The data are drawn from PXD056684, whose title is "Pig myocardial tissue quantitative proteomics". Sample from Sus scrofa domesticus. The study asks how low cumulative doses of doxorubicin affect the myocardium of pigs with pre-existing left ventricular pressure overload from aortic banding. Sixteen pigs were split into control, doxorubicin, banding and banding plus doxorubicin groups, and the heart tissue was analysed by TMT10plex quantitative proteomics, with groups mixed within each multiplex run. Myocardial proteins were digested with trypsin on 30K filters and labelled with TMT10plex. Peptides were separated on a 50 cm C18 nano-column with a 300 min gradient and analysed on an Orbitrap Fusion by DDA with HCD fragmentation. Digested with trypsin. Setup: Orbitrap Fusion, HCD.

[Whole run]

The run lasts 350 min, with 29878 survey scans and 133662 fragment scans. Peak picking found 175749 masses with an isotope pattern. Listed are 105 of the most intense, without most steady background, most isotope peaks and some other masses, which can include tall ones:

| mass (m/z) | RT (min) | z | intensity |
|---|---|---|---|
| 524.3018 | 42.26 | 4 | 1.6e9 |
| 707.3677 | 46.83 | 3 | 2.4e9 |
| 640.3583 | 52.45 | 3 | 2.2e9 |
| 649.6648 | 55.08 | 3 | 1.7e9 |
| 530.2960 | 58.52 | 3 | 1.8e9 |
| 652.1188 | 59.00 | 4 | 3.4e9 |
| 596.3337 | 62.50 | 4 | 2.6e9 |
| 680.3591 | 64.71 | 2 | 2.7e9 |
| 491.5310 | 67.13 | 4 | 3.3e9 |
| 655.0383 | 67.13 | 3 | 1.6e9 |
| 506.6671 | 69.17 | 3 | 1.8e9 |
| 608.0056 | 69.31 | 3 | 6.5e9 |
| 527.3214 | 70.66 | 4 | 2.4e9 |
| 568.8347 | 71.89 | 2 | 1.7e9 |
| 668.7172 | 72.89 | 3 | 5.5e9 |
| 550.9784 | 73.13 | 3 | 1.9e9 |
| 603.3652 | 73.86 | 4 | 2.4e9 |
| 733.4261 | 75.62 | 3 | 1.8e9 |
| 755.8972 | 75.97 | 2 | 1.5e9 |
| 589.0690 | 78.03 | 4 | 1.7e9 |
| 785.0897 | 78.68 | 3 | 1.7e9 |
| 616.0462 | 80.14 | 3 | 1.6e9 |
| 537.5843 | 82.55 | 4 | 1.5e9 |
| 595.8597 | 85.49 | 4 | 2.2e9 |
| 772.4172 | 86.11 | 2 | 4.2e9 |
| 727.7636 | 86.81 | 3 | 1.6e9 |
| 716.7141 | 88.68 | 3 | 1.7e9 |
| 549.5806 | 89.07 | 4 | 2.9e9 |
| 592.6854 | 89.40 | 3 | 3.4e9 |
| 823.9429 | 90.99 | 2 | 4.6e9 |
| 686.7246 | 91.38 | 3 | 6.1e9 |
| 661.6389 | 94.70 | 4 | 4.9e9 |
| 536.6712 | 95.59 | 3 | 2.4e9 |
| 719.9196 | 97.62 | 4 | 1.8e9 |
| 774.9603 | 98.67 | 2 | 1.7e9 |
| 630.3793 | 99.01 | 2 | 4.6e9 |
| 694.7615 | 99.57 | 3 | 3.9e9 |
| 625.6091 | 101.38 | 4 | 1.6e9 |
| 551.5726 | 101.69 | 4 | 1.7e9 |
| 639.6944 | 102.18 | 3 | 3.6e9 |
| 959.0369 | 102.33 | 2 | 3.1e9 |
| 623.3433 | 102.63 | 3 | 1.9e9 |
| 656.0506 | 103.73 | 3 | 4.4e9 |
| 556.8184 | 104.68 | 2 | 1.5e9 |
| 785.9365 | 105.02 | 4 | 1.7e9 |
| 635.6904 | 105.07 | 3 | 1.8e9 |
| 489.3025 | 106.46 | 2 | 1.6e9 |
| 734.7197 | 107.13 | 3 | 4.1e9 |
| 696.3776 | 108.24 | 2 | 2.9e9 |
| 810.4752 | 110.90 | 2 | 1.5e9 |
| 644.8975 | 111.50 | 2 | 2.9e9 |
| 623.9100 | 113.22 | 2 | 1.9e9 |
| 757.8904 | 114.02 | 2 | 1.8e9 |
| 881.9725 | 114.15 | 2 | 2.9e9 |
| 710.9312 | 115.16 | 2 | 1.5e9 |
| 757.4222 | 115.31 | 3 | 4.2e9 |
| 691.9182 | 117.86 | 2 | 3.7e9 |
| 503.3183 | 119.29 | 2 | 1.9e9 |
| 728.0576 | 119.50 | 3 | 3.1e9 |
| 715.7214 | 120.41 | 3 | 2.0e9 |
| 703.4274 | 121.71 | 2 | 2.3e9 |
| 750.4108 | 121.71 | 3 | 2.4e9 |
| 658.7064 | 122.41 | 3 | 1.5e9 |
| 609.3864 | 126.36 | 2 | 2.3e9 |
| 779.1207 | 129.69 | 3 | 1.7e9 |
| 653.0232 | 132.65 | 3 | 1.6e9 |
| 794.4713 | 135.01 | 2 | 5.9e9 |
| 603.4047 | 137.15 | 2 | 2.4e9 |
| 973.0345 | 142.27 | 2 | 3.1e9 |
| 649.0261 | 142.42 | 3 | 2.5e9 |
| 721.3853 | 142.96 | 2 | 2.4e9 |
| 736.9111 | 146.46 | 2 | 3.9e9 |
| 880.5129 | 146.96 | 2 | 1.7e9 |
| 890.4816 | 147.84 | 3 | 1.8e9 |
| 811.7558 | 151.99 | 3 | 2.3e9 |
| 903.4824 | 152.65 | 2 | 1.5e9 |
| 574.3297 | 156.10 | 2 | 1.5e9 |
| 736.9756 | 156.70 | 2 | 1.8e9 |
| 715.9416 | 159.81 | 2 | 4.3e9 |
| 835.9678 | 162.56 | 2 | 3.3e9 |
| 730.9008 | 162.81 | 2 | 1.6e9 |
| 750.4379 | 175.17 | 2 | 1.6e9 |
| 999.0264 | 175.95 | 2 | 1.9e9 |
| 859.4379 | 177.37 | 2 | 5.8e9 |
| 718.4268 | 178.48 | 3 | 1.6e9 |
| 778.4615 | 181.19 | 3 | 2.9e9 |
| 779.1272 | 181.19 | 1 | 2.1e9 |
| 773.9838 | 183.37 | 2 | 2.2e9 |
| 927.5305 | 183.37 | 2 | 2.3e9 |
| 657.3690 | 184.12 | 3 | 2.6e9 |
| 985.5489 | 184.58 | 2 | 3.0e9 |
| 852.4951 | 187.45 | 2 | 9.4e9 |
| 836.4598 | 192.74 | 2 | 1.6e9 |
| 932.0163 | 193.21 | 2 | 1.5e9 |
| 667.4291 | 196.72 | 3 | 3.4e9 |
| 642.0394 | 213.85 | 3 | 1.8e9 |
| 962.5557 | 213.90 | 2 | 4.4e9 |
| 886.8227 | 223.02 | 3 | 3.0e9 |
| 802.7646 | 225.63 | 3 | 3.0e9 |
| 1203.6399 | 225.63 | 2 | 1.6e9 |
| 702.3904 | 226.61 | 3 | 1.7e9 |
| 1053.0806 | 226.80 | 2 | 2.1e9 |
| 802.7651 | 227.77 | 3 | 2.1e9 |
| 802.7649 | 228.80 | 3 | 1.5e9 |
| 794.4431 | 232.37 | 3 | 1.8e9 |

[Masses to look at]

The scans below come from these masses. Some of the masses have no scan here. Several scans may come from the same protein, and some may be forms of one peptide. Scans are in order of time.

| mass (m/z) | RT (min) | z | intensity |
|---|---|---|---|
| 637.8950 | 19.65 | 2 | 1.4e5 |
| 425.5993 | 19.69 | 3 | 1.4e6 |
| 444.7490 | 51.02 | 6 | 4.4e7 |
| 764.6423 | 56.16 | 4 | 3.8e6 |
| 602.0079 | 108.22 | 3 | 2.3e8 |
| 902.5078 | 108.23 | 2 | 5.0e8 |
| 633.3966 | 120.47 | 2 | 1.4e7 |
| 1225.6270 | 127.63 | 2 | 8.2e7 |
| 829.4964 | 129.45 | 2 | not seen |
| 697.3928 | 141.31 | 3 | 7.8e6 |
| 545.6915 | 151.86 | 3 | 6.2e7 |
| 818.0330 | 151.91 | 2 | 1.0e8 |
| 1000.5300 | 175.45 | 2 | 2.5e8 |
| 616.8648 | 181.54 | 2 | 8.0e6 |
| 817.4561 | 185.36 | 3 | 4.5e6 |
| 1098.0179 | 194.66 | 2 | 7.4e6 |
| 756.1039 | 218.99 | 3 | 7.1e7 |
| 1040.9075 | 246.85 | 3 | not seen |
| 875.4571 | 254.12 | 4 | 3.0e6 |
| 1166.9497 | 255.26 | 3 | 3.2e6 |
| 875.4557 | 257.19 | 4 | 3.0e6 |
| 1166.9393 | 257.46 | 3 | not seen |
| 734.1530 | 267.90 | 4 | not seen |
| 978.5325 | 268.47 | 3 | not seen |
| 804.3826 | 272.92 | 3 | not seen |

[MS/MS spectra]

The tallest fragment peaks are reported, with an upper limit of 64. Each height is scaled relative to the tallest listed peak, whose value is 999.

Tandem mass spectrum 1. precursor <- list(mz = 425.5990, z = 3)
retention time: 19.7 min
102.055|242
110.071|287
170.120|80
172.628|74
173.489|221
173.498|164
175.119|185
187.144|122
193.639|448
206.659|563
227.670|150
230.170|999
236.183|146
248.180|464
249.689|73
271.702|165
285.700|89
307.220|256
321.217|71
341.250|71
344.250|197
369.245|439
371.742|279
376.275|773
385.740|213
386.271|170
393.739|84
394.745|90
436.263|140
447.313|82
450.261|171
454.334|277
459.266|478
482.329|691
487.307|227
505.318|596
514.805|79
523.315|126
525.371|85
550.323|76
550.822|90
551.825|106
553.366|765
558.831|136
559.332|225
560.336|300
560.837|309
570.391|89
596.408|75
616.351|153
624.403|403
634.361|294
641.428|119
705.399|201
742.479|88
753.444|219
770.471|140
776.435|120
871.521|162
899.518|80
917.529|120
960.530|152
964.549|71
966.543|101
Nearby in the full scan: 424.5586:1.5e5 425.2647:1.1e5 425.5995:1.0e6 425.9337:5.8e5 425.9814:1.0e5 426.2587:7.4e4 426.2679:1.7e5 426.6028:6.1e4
Marked peaks: {"102.055": "imm. E", "193.639": "b1++", "230.170": "cleaved tag", "285.700": "b3++", "321.217": "b4++", "376.275": "y1", "385.740": "b5++", "386.271": "b1", "450.261": "b6++", "482.329": "b2-NH3", "487.307": "y2-H2O", "505.318": "y2", "553.366": "b3-NH3", "570.391": "b3", "616.351": "y3-H2O", "624.403": "b4-NH3", "634.361": "y3", "641.428": "b4", "705.399": "y4", "742.479": "a5", "753.444": "b5-NH3", "770.471": "b5", "776.435": "y5", "871.521": "a6", "899.518": "b6"}
Ranked matches:
#1 [+229.1629]-RIAAEEK[+229.1629] [95%]
From: ATP synthase F(0) complex subunit e, mitochondrial (ATP5ME, Q9MYT8)

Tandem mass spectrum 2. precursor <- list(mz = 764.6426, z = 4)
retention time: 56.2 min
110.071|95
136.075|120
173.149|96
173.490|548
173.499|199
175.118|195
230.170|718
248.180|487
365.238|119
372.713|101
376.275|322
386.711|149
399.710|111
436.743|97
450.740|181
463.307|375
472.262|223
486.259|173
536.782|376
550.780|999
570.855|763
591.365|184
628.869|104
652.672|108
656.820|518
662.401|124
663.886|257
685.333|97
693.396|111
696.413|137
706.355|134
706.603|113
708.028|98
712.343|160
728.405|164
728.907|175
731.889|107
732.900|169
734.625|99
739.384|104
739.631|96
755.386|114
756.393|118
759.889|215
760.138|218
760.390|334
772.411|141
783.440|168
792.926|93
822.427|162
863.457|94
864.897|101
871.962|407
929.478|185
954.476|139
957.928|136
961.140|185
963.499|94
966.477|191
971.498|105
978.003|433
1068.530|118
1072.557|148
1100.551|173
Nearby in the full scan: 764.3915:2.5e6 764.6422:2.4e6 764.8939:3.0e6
Marked peaks: no assignments
Ranked matches: none found

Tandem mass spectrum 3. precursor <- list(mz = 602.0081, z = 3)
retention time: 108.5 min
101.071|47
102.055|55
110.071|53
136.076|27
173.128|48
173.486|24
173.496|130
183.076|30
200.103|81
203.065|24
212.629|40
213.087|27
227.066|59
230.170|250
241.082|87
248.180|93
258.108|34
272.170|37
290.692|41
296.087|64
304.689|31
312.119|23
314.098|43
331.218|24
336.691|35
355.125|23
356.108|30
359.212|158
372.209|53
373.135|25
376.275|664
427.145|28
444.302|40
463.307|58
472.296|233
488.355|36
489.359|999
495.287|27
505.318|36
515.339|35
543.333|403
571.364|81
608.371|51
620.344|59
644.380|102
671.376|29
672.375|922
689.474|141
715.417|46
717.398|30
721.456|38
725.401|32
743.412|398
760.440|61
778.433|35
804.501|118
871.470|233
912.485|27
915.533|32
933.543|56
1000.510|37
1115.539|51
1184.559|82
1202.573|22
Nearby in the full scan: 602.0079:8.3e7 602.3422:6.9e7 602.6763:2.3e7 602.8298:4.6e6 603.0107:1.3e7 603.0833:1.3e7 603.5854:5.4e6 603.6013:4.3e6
Marked peaks: {"101.071": "imm. Q", "102.055": "imm. E", "200.103": "internal AQ", "203.065": "internal DS", "230.170": "cleaved tag", "258.108": "internal QE", "331.218": "a1", "355.125": "internal QED-H2O", "359.212": "b1", "373.135": "internal QED", "376.275": "y1", "444.302": "a2", "472.296": "b2", "489.359": "y2", "515.339": "a3", "543.333": "b3", "644.380": "a4", "672.375": "b4", "689.474": "y4", "715.417": "a5", "725.401": "b5-H2O", "743.412": "b5", "804.501": "y5", "871.470": "b6", "915.533": "y6-H2O", "933.543": "y6", "1000.510": "b7", "1115.539": "b8", "1184.559": "b9-H2O", "1202.573": "b9"}
Ranked matches:
#1 [+229.1629]-ELAEAQEDSILK[+229.1629] [99%]
From: ATP synthase F(0) complex subunit e, mitochondrial (ATP5ME, Q9MYT8)

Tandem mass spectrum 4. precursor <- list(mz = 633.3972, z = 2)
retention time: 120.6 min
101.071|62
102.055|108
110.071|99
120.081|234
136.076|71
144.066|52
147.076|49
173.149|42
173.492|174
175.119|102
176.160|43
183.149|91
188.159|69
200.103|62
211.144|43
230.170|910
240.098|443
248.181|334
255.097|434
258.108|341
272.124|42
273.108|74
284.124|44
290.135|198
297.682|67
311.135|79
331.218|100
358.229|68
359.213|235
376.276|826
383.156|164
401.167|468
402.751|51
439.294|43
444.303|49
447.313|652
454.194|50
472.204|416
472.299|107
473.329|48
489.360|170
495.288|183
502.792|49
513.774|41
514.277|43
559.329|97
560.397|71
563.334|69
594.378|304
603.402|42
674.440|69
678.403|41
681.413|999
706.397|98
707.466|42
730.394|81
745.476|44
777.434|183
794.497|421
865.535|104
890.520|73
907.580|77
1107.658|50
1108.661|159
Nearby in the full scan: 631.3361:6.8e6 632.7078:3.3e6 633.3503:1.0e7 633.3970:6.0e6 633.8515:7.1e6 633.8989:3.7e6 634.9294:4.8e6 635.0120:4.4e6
Marked peaks: {"102.055": "imm. E", "120.081": "imm. F", "230.170": "cleaved tag", "331.218": "a1", "359.213": "b1", "376.276": "y1", "444.303": "a2", "472.299": "b2", "489.360": "y2", "559.329": "b3", "560.397": "y3", "678.403": "a4", "706.397": "b4", "707.466": "y4", "777.434": "b5", "794.497": "y5", "890.520": "b6", "907.580": "y6"}
Ranked matches:
#1 [+229.1629]-EISFAIK[+229.1629] [99%]
From: Methylmalonyl-CoA mutase, mitochondrial (MMUT, Q8MI68)

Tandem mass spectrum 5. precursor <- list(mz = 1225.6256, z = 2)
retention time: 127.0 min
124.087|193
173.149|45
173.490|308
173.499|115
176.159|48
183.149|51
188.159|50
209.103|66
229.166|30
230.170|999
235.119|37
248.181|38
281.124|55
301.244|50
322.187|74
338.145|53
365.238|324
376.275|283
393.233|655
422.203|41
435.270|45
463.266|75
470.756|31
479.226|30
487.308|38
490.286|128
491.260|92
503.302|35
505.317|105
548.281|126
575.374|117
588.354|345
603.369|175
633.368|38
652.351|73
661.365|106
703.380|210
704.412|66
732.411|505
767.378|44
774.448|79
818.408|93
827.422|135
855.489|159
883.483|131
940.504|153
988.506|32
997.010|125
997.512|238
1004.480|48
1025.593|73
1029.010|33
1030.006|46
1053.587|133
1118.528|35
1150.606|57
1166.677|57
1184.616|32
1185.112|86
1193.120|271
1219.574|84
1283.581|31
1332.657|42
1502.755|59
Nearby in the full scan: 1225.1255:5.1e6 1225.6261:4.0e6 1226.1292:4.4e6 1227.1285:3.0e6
Marked peaks: {"230.170": "cleaved tag", "503.302": "y4", "703.380": "y6", "767.378": "y14-NH3++", "827.422": "b7", "1332.657": "y12"}
Ranked matches:
#1 [+229.1629]-GAPSGPMAAFQADVSEAETARR with an M+2 precursor [50%]
From: (3R)-3-hydroxyacyl-CoA dehydrogenase (HSD17B8, Q9XT00), if the peptide is right

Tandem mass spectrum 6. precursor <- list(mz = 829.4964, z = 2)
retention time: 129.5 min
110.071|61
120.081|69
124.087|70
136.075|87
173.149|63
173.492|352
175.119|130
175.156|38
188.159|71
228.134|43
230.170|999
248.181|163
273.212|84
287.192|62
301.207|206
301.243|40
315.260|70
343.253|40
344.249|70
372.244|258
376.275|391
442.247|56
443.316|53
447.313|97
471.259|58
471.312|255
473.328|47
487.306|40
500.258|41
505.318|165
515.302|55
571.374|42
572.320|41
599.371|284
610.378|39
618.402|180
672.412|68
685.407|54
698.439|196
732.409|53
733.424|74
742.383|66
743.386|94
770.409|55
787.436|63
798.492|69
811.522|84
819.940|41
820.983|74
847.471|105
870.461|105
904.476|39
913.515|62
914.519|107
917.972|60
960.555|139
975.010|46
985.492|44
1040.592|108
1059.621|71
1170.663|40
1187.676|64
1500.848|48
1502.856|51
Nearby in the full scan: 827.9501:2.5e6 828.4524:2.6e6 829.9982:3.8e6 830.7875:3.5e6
Marked peaks: {"228.134": "internal VQ", "230.170": "cleaved tag", "273.212": "a1", "301.207": "b1", "344.249": "a2", "372.244": "b2", "376.275": "y1", "443.316": "a3", "471.312": "b3", "487.306": "y2-H2O", "505.318": "y2", "571.374": "a4", "599.371": "b4", "618.402": "y3", "698.439": "b5", "733.424": "y4", "811.522": "b6", "820.983": "precursor-NH3++", "847.471": "y5", "960.555": "y6", "1040.592": "b8", "1059.621": "y7", "1170.663": "y8-NH3", "1187.676": "y8"}
Ranked matches:
#1 [+229.1629]-AAVQVLNDIEK[+229.1629] [99%]
From: Methylmalonyl-CoA mutase, mitochondrial (MMUT, Q8MI68)
Apparently also in the isolation window: [+229.1629]-GVEGLIDIENPNR (2+, m/z 827.95): y1 175.119, y4 500.258, b3 515.302, b4 572.320, b5 685.407, y6 742.383, b6 798.492, b7 913.515

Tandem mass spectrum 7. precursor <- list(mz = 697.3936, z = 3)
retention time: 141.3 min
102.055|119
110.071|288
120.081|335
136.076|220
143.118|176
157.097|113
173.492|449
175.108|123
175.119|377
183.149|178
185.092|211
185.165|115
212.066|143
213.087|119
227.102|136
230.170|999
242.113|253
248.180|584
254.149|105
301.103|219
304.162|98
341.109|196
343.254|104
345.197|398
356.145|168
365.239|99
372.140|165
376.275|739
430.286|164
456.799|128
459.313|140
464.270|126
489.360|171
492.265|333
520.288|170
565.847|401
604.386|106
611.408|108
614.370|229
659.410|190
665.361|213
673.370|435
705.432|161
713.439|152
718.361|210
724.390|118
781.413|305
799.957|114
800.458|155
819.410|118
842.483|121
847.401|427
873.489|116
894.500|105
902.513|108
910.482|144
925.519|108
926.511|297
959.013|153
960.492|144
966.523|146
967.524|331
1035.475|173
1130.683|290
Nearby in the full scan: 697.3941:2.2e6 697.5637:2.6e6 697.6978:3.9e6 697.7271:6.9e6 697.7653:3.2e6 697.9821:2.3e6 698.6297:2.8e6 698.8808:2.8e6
Marked peaks: {"102.055": "imm. E", "120.081": "imm. F", "175.119": "y1", "230.170": "cleaved tag", "254.149": "internal PGV", "345.197": "b1", "356.145": "internal PEE", "464.270": "a2", "492.265": "b2", "520.288": "y4", "565.847": "y8++", "611.408": "internal PGVK[+229.1629]", "718.361": "b4", "799.957": "y12++", "800.458": "y12++ M+1", "819.410": "a5", "847.401": "b5", "873.489": "y13++", "960.492": "b6", "1130.683": "y8"}
Ranked matches:
#1 [+229.1629]-DFPEELPGVK[+229.1629]PFTR [99%]
From: Methylmalonyl-CoA mutase, mitochondrial (MMUT, Q8MI68)

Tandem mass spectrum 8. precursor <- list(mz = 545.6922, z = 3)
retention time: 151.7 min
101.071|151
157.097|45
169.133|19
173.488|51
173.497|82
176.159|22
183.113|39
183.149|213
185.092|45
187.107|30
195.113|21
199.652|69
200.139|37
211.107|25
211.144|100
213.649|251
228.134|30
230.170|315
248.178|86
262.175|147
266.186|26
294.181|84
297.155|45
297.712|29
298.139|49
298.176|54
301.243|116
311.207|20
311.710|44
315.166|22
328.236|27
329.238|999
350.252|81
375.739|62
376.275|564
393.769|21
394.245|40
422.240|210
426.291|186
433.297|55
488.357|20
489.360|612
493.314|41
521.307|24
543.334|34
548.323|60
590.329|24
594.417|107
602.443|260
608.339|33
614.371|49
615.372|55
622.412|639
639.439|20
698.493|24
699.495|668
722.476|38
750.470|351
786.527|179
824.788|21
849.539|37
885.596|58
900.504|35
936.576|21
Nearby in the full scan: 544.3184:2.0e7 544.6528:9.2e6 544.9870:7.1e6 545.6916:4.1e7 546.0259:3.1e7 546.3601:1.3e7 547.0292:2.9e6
Marked peaks: {"101.071": "imm. Q", "157.097": "internal SP-CO", "183.149": "internal PL-CO", "185.092": "internal SP", "187.107": "internal VS", "195.113": "internal PP", "200.139": "internal VQ-CO", "211.144": "internal PL", "228.134": "internal VQ", "230.170": "cleaved tag", "294.181": "internal PPV", "297.155": "internal QVS-H2O", "298.176": "internal SPL", "301.243": "a1", "315.166": "internal QVS", "329.238": "b1", "350.252": "y4++", "376.275": "y1", "393.769": "y5++", "422.240": "internal PPVQ", "426.291": "b2", "489.360": "y2", "521.307": "internal PPVQV", "594.417": "a4", "602.443": "y3", "608.339": "internal PPVQVS", "622.412": "b4", "699.495": "y4", "722.476": "a5", "750.470": "b5", "786.527": "y5", "849.539": "b6", "885.596": "y6", "936.576": "b7"}
Ranked matches:
#1 [+229.1629]-VPPVQVSPLIK[+229.1629] [99%]
From: ATP synthase F(0) complex subunit e, mitochondrial (ATP5ME, Q9MYT8)

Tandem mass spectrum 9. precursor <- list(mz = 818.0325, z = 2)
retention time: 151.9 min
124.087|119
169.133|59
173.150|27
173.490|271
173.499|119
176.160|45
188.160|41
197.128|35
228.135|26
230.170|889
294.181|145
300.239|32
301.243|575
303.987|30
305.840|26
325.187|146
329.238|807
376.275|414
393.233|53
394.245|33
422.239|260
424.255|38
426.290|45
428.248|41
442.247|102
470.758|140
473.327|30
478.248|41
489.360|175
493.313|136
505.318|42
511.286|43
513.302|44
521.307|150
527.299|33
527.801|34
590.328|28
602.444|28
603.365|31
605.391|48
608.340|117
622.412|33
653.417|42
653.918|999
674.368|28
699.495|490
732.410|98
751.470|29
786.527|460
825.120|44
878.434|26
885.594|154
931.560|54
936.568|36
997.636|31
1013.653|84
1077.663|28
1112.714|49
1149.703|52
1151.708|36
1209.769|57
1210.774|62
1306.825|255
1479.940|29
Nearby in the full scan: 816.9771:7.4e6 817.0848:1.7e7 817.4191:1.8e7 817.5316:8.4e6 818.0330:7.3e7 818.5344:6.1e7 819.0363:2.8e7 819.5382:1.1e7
Same neutral mass as scan 8, at another charge and at about the same time. Recurring here: scan 8's b4, b7, y1, y2, y3, y4, y5 and y6.
Marked peaks: {"169.133": "internal PV-CO", "197.128": "internal PV", "228.135": "internal VQ", "230.170": "cleaved tag", "294.181": "internal PPV", "301.243": "a1", "325.187": "internal PVQ", "329.238": "b1", "376.275": "y1", "422.239": "internal PPVQ", "424.255": "internal PVQV", "426.290": "b2", "489.360": "y2", "511.286": "internal PVQVS", "521.307": "internal PPVQV", "602.444": "y3", "605.391": "y9++", "608.340": "internal PPVQVS", "622.412": "b4", "653.918": "y10++", "699.495": "y4", "786.527": "y5", "885.594": "y6", "936.568": "b7", "1013.653": "y7", "1112.714": "y8", "1209.769": "y9", "1210.774": "y9 M+1", "1306.825": "y10"}
Ranked matches:
#1 [+229.1629]-VPPVQVSPLIK[+229.1629] [99%]
From: ATP synthase F(0) complex subunit e, mitochondrial (ATP5ME, Q9MYT8)

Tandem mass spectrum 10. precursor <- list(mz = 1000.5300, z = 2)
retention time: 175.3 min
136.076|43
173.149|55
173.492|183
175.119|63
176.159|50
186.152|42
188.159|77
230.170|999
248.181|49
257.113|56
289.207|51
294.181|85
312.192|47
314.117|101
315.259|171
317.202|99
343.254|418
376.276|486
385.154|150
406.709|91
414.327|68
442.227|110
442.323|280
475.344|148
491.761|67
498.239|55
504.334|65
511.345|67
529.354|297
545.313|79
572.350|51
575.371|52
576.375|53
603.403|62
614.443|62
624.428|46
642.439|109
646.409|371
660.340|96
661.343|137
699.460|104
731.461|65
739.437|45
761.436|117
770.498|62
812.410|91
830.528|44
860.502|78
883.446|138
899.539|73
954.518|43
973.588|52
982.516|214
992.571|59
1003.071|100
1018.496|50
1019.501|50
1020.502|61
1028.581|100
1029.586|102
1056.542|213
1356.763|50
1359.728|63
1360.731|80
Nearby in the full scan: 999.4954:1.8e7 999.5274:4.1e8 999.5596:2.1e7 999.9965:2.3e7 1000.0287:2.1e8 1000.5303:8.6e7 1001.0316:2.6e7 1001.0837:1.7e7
Marked peaks: no assignments
Ranked matches: unassigned

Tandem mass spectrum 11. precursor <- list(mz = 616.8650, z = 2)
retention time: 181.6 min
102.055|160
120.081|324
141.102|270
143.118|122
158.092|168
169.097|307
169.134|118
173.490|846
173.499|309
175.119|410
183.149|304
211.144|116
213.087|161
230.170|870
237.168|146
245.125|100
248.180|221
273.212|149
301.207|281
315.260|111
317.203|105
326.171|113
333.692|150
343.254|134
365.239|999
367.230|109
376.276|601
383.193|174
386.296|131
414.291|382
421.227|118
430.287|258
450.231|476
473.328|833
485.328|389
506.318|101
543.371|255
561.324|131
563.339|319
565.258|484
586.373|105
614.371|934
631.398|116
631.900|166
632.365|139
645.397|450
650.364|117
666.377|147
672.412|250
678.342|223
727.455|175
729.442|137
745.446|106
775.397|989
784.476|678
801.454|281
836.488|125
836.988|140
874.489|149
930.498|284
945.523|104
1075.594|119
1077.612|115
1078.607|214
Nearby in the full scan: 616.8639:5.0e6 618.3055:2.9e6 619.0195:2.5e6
Marked peaks: {"102.055": "imm. E", "158.092": "y1-NH3", "175.119": "y1", "230.170": "cleaved tag", "315.260": "a1", "343.254": "b1", "386.296": "a2", "414.291": "b2", "473.328": "a3", "632.365": "b4", "745.446": "b5", "874.489": "b6", "945.523": "b7"}
Ranked matches:
#1 [+229.1629]-LASMLEALR [90%]
From: Caveolae associated protein 3 (CAVIN3, A0A4X1SF55)

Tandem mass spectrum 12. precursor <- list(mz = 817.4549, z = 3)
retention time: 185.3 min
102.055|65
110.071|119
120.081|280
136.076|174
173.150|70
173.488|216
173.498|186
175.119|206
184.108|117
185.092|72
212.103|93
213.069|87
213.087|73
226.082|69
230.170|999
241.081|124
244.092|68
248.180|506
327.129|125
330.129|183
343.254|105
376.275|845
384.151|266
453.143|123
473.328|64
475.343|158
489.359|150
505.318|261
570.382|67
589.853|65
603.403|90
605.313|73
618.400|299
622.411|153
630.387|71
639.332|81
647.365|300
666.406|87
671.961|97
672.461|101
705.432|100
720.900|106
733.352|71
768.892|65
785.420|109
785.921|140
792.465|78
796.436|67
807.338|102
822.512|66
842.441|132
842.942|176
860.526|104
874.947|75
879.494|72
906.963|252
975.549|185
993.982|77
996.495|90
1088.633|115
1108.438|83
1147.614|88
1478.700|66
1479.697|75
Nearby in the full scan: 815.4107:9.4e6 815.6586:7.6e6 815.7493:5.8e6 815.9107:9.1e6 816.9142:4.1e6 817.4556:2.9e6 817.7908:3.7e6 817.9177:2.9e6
Marked peaks: {"102.055": "imm. E", "230.170": "cleaved tag", "376.275": "y1", "489.359": "y2", "603.403": "y3", "671.961": "y8++", "672.461": "y8++ M+1", "733.352": "b8++", "807.338": "b5", "822.512": "y10++", "874.947": "b11++", "1108.438": "b7"}
Ranked matches:
#1 [+229.1629]-MSEDDWDK[+229.1629]VIAVNLK[+229.1629] [99%]
From: (3R)-3-hydroxyacyl-CoA dehydrogenase (HSD17B8, Q9XT00)

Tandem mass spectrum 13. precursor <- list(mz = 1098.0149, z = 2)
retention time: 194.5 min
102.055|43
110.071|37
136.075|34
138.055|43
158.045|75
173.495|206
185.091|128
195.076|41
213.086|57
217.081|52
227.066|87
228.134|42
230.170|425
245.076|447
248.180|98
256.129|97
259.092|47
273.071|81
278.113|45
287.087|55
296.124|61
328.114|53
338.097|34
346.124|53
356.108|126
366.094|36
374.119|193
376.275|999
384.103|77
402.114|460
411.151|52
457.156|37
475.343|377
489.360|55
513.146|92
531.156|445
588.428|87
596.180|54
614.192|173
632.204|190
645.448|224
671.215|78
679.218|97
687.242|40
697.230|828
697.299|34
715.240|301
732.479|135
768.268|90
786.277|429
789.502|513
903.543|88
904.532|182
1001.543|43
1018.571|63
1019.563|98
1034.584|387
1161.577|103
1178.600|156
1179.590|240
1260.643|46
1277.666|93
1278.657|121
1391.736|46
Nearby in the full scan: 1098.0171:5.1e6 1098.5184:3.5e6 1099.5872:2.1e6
Marked peaks: no assignments
Ranked matches: not identified

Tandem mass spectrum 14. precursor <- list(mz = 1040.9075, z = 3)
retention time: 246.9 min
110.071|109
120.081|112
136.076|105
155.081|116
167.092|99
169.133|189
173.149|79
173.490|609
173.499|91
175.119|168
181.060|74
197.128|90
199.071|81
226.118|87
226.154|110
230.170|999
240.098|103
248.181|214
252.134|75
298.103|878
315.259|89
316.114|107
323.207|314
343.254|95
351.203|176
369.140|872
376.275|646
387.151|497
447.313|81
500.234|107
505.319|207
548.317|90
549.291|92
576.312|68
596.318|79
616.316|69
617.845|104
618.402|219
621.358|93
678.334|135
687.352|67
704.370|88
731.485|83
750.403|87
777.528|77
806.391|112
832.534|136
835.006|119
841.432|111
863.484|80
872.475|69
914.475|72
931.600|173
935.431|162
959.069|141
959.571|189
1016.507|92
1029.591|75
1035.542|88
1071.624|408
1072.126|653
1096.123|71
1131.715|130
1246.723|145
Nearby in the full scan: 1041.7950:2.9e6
Marked peaks: {"110.071": "imm. H", "155.081": "internal PG", "169.133": "internal PV-CO", "197.128": "internal PV", "226.118": "internal PGA", "230.170": "cleaved tag", "252.134": "internal PGP", "298.103": "b3-H2O", "316.114": "b3", "351.203": "internal PGPV", "369.140": "b4-H2O", "376.275": "y1", "387.151": "b4", "500.234": "b5", "505.319": "y2", "618.402": "y3", "731.485": "y4", "832.534": "y5", "931.600": "y6", "959.069": "y17++", "959.571": "y17++ M+1", "1071.624": "y20++", "1072.126": "y20++ M+1", "1131.715": "y8", "1246.723": "y24++"}
Ranked matches:
#1 [+42.0106]-GESALEPGPVPGAPAGGPVHAVTVVTLLEK[+229.1629] [90%]
From: Caveolae associated protein 3 (CAVIN3, A0A4X1SF55)

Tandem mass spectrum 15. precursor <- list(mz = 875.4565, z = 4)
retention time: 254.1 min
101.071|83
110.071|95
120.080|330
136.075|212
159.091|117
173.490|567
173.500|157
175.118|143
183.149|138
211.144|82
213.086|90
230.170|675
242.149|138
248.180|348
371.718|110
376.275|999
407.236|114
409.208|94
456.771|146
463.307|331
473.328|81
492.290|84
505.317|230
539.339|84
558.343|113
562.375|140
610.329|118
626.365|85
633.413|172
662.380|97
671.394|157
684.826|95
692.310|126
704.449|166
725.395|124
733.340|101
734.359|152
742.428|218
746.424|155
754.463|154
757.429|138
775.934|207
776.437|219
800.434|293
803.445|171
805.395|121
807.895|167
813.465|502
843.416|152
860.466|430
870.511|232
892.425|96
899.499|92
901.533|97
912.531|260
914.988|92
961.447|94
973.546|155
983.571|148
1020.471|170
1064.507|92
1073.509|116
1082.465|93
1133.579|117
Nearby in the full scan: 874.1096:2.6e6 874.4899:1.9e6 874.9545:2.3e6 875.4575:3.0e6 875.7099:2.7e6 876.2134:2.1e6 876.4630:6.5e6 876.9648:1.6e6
Marked peaks: {"101.071": "imm. Q", "230.170": "cleaved tag", "242.149": "internal AAV", "376.275": "y1", "505.317": "y2", "671.394": "b5", "742.428": "b6", "746.424": "y5", "803.445": "y6", "813.465": "b7", "860.466": "y7", "912.531": "b8", "973.546": "y8", "983.571": "b9"}
Ranked matches:
#1 [+229.1629]-LAAEGAAVAAC[+57.0215]DLDGAAAQETVQLLGGPGSEK[+229.1629] [90%]
From: (3R)-3-hydroxyacyl-CoA dehydrogenase (HSD17B8, Q9XT00)

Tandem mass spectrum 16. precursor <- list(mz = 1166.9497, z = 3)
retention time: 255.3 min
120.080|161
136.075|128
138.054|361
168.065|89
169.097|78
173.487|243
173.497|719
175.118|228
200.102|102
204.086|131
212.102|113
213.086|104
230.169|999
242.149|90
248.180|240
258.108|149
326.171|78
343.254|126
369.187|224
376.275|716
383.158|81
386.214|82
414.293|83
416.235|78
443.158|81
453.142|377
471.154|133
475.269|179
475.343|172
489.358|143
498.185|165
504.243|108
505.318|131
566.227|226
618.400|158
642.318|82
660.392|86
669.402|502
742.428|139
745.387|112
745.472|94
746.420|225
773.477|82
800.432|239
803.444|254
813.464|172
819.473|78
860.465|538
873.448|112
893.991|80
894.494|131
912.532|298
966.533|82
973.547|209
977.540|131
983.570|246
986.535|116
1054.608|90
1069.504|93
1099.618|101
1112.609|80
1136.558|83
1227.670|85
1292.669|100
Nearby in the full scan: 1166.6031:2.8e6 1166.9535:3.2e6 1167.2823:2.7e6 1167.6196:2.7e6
Same neutral mass as scan 15, in a different charge state. Recurring here: that scan's b8, b9, y1, y2, y5, y6, y7 and y8.
Marked peaks: {"200.102": "internal GAA", "212.102": "internal GGP", "230.169": "cleaved tag", "242.149": "internal AAV", "258.108": "internal AEG", "343.254": "b1", "376.275": "y1", "414.293": "b2", "505.318": "y2", "742.428": "b6", "746.420": "y5", "803.444": "y6", "813.464": "b7", "860.465": "y7", "912.532": "b8", "973.547": "y8", "983.570": "b9", "1054.608": "b10"}
Ranked matches:
#1 [+229.1629]-LAAEGAAVAAC[+57.0215]DLDGAAAQETVQLLGGPGSEK[+229.1629] [90%]
From: (3R)-3-hydroxyacyl-CoA dehydrogenase (HSD17B8, Q9XT00)

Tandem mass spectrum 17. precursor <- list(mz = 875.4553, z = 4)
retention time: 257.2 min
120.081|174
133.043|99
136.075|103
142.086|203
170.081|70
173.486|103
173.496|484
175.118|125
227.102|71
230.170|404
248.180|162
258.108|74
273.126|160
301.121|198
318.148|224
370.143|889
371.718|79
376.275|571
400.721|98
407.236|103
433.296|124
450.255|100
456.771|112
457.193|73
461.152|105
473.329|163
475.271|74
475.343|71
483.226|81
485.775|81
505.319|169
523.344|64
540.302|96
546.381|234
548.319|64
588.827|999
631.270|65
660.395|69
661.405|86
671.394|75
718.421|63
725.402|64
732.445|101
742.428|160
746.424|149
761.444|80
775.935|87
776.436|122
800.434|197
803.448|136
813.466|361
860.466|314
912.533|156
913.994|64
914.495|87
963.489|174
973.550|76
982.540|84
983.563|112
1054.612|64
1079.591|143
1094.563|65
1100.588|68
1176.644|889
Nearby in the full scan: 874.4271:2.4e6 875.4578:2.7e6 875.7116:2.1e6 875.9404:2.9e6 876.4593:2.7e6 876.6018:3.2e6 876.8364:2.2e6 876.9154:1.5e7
The same precursor as scan 15, but 3 min later. Recurring here: scan 15's b8, b9, y1, y2, y5, y6, y7 and y8.
Marked peaks: {"133.043": "imm. C(cam)", "230.170": "cleaved tag", "258.108": "internal AEG", "376.275": "y1", "505.319": "y2", "671.394": "b5", "742.428": "b6", "746.424": "y5", "803.448": "y6", "813.466": "b7", "860.466": "y7", "912.533": "b8", "973.550": "y8", "983.563": "b9", "1054.612": "b10"}
Ranked matches:
#1 [+229.1629]-LAAEGAAVAAC[+57.0215]DLDGAAAQETVQLLGGPGSEK[+229.1629] [90%]
From: (3R)-3-hydroxyacyl-CoA dehydrogenase (HSD17B8, Q9XT00)

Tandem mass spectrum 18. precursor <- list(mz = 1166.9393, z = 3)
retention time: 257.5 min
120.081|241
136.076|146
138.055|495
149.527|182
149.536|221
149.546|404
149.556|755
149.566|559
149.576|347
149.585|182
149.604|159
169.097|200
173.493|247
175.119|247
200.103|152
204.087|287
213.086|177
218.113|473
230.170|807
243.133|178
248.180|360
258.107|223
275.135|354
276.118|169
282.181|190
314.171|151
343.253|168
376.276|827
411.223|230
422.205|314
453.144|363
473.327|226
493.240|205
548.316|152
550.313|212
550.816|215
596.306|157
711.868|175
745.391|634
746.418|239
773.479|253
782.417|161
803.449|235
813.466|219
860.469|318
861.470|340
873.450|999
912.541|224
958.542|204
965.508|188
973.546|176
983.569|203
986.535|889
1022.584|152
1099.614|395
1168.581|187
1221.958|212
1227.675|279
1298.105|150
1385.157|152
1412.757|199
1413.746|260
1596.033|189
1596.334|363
The same neutral mass as scan 15, in a different charge state, but 3 min later. Recurring here: scan 15's b7, b8, b9, y1, y5, y6, y7 and y8.
Marked peaks: {"230.170": "cleaved tag", "343.253": "b1", "376.276": "y1", "746.418": "y5", "803.449": "y6", "813.466": "b7", "860.469": "y7", "861.470": "y7 M+1", "912.541": "b8", "973.546": "y8", "983.569": "b9"}
Ranked matches:
#1 [+229.1629]-LAAEGAAVAAC[+57.0215]DLDGAAAQETVQLLGGPGSEK[+229.1629] [90%]
From: (3R)-3-hydroxyacyl-CoA dehydrogenase (HSD17B8, Q9XT00)

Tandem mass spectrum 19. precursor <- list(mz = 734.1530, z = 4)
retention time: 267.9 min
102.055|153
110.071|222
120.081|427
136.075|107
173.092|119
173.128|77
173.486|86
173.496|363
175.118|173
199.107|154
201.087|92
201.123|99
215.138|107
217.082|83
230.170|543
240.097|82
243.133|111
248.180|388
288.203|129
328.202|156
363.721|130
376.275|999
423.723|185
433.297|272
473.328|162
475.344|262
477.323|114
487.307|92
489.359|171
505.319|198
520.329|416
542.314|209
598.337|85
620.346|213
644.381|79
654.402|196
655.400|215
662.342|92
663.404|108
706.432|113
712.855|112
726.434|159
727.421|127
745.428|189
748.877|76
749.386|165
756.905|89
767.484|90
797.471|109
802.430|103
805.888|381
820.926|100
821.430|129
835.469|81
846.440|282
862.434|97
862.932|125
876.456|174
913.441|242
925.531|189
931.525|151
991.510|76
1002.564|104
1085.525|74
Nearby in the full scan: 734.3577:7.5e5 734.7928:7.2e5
Marked peaks: {"102.055": "imm. E", "136.075": "imm. Y", "230.170": "cleaved tag", "376.275": "y1", "433.297": "y2", "520.329": "y3", "542.314": "b3", "655.400": "b4", "706.432": "y5", "726.434": "b5", "797.471": "b6", "835.469": "y6", "925.531": "b7", "931.525": "y7-NH3"}
Ranked matches:
#1 [+229.1629]-SPQLAAQPSTYLAVAEELESVSGK[+229.1629] [90%]
From: NADP-retinol dehydrogenase (RDH13, A0A0B8RZ76)

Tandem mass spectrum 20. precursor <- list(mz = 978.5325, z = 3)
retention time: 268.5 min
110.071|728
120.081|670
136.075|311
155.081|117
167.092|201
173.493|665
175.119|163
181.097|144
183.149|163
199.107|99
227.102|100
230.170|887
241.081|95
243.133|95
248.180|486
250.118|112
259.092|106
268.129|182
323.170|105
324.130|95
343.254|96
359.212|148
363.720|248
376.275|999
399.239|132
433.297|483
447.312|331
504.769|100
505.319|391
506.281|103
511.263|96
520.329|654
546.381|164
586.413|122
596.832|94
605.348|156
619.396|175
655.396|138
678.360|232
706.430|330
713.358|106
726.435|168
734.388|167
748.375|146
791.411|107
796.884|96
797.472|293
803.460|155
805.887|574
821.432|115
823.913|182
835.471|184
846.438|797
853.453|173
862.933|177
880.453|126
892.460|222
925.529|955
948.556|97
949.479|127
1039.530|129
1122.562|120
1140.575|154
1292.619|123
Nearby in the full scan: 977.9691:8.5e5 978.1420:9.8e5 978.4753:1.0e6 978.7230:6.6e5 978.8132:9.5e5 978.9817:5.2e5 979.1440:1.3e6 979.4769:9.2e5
The same neutral mass as scan 19, in a different charge state. The peaks in common include that scan's b5, b6, b7, y1, y2, y3, y5 and y6.
Marked peaks: {"136.075": "imm. Y", "230.170": "cleaved tag", "376.275": "y1", "433.297": "y2", "520.329": "y3", "619.396": "y4", "655.396": "b4", "706.430": "y5", "726.435": "b5", "797.472": "b6", "835.471": "y6", "925.529": "b7", "948.556": "y7"}
Ranked matches:
#1 [+229.1629]-SPQLAAQPSTYLAVAEELESVSGK[+229.1629] [90%]
From: NADP-retinol dehydrogenase (RDH13, A0A0B8RZ76)

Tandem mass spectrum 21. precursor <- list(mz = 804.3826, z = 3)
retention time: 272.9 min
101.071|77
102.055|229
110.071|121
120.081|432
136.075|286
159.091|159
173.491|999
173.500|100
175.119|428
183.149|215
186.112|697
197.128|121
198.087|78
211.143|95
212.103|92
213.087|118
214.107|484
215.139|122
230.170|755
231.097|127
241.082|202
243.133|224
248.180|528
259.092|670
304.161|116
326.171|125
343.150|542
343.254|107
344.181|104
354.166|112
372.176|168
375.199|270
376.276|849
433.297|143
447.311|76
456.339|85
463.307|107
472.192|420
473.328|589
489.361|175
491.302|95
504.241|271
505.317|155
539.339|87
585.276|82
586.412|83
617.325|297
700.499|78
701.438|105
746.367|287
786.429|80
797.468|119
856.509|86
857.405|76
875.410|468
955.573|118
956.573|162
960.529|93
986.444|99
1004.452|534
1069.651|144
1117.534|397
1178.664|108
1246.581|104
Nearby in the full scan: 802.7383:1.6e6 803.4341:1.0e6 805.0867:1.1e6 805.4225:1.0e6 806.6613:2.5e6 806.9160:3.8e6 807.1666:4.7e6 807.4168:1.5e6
Marked peaks: no assignments
Ranked matches: unidentified

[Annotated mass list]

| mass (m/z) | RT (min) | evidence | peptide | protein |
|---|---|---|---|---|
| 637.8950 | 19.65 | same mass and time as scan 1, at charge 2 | [+229.1629]-RIAAEEK[+229.1629] | ATP5ME |
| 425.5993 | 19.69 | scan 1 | [+229.1629]-RIAAEEK[+229.1629] | ATP5ME |
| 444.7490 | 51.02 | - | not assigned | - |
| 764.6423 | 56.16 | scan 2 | not assigned | - |
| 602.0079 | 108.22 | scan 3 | [+229.1629]-ELAEAQEDSILK[+229.1629] | ATP5ME |
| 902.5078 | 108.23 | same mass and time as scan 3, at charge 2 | [+229.1629]-ELAEAQEDSILK[+229.1629] | ATP5ME |
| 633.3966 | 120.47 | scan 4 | [+229.1629]-EISFAIK[+229.1629] | MMUT |
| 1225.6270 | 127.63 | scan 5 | [+229.1629]-GAPSGPMAAFQADVSEAETARR with an M+2 precursor (uncertain) | HSD17B8, if the peptide is right |
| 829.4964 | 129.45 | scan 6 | [+229.1629]-AAVQVLNDIEK[+229.1629] | MMUT |
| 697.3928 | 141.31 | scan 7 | [+229.1629]-DFPEELPGVK[+229.1629]PFTR | MMUT |
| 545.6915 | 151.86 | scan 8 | [+229.1629]-VPPVQVSPLIK[+229.1629] | ATP5ME |
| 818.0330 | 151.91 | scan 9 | [+229.1629]-VPPVQVSPLIK[+229.1629] | ATP5ME |
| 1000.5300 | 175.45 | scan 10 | not assigned | - |
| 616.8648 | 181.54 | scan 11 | [+229.1629]-LASMLEALR | CAVIN3 |
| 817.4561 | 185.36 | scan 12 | [+229.1629]-MSEDDWDK[+229.1629]VIAVNLK[+229.1629] | HSD17B8 |
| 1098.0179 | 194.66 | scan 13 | not assigned | - |
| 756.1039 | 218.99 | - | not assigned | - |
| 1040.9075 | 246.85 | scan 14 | [+42.0106]-GESALEPGPVPGAPAGGPVHAVTVVTLLEK[+229.1629] | CAVIN3 |
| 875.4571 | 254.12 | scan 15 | [+229.1629]-LAAEGAAVAAC[+57.0215]DLDGAAAQETVQLLGGPGSEK[+229.1629] | HSD17B8 |
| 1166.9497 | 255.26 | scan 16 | [+229.1629]-LAAEGAAVAAC[+57.0215]DLDGAAAQETVQLLGGPGSEK[+229.1629] | HSD17B8 |
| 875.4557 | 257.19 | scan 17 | [+229.1629]-LAAEGAAVAAC[+57.0215]DLDGAAAQETVQLLGGPGSEK[+229.1629] | HSD17B8 |
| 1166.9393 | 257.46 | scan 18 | [+229.1629]-LAAEGAAVAAC[+57.0215]DLDGAAAQETVQLLGGPGSEK[+229.1629] | HSD17B8 |
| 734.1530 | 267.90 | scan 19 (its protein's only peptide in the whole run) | [+229.1629]-SPQLAAQPSTYLAVAEELESVSGK[+229.1629] | RDH13 (rests on one peptide) |
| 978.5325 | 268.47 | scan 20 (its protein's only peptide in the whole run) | [+229.1629]-SPQLAAQPSTYLAVAEELESVSGK[+229.1629] | RDH13 (rests on one peptide) |
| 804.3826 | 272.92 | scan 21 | not assigned | - |

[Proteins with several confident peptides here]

- Scans 1, 3, 8 and 9: 3 peptides of ATP synthase F(0) complex subunit e, mitochondrial (ATP5ME, Q9MYT8). These scans cover residues 2-12, 42-48 and 60-71 of its 71 residues.
- Scans 4, 6 and 7: 3 peptides of Methylmalonyl-CoA mutase, mitochondrial (MMUT, Q8MI68). These scans cover residues 80-93, 596-602 and 731-741 of its 750 residues.
- Scans 11 and 14: 2 peptides of Caveolae associated protein 3 (CAVIN3, A0A4X1SF55). These scans cover residues 133-171 of its 393 residues.
- Scans 12, 15, 16, 17 and 18: 2 peptides of (3R)-3-hydroxyacyl-CoA dehydrogenase (HSD17B8, Q9XT00). These scans cover residues 29-60 and 113-127 of its 259 residues. Scan 5 may belong here too.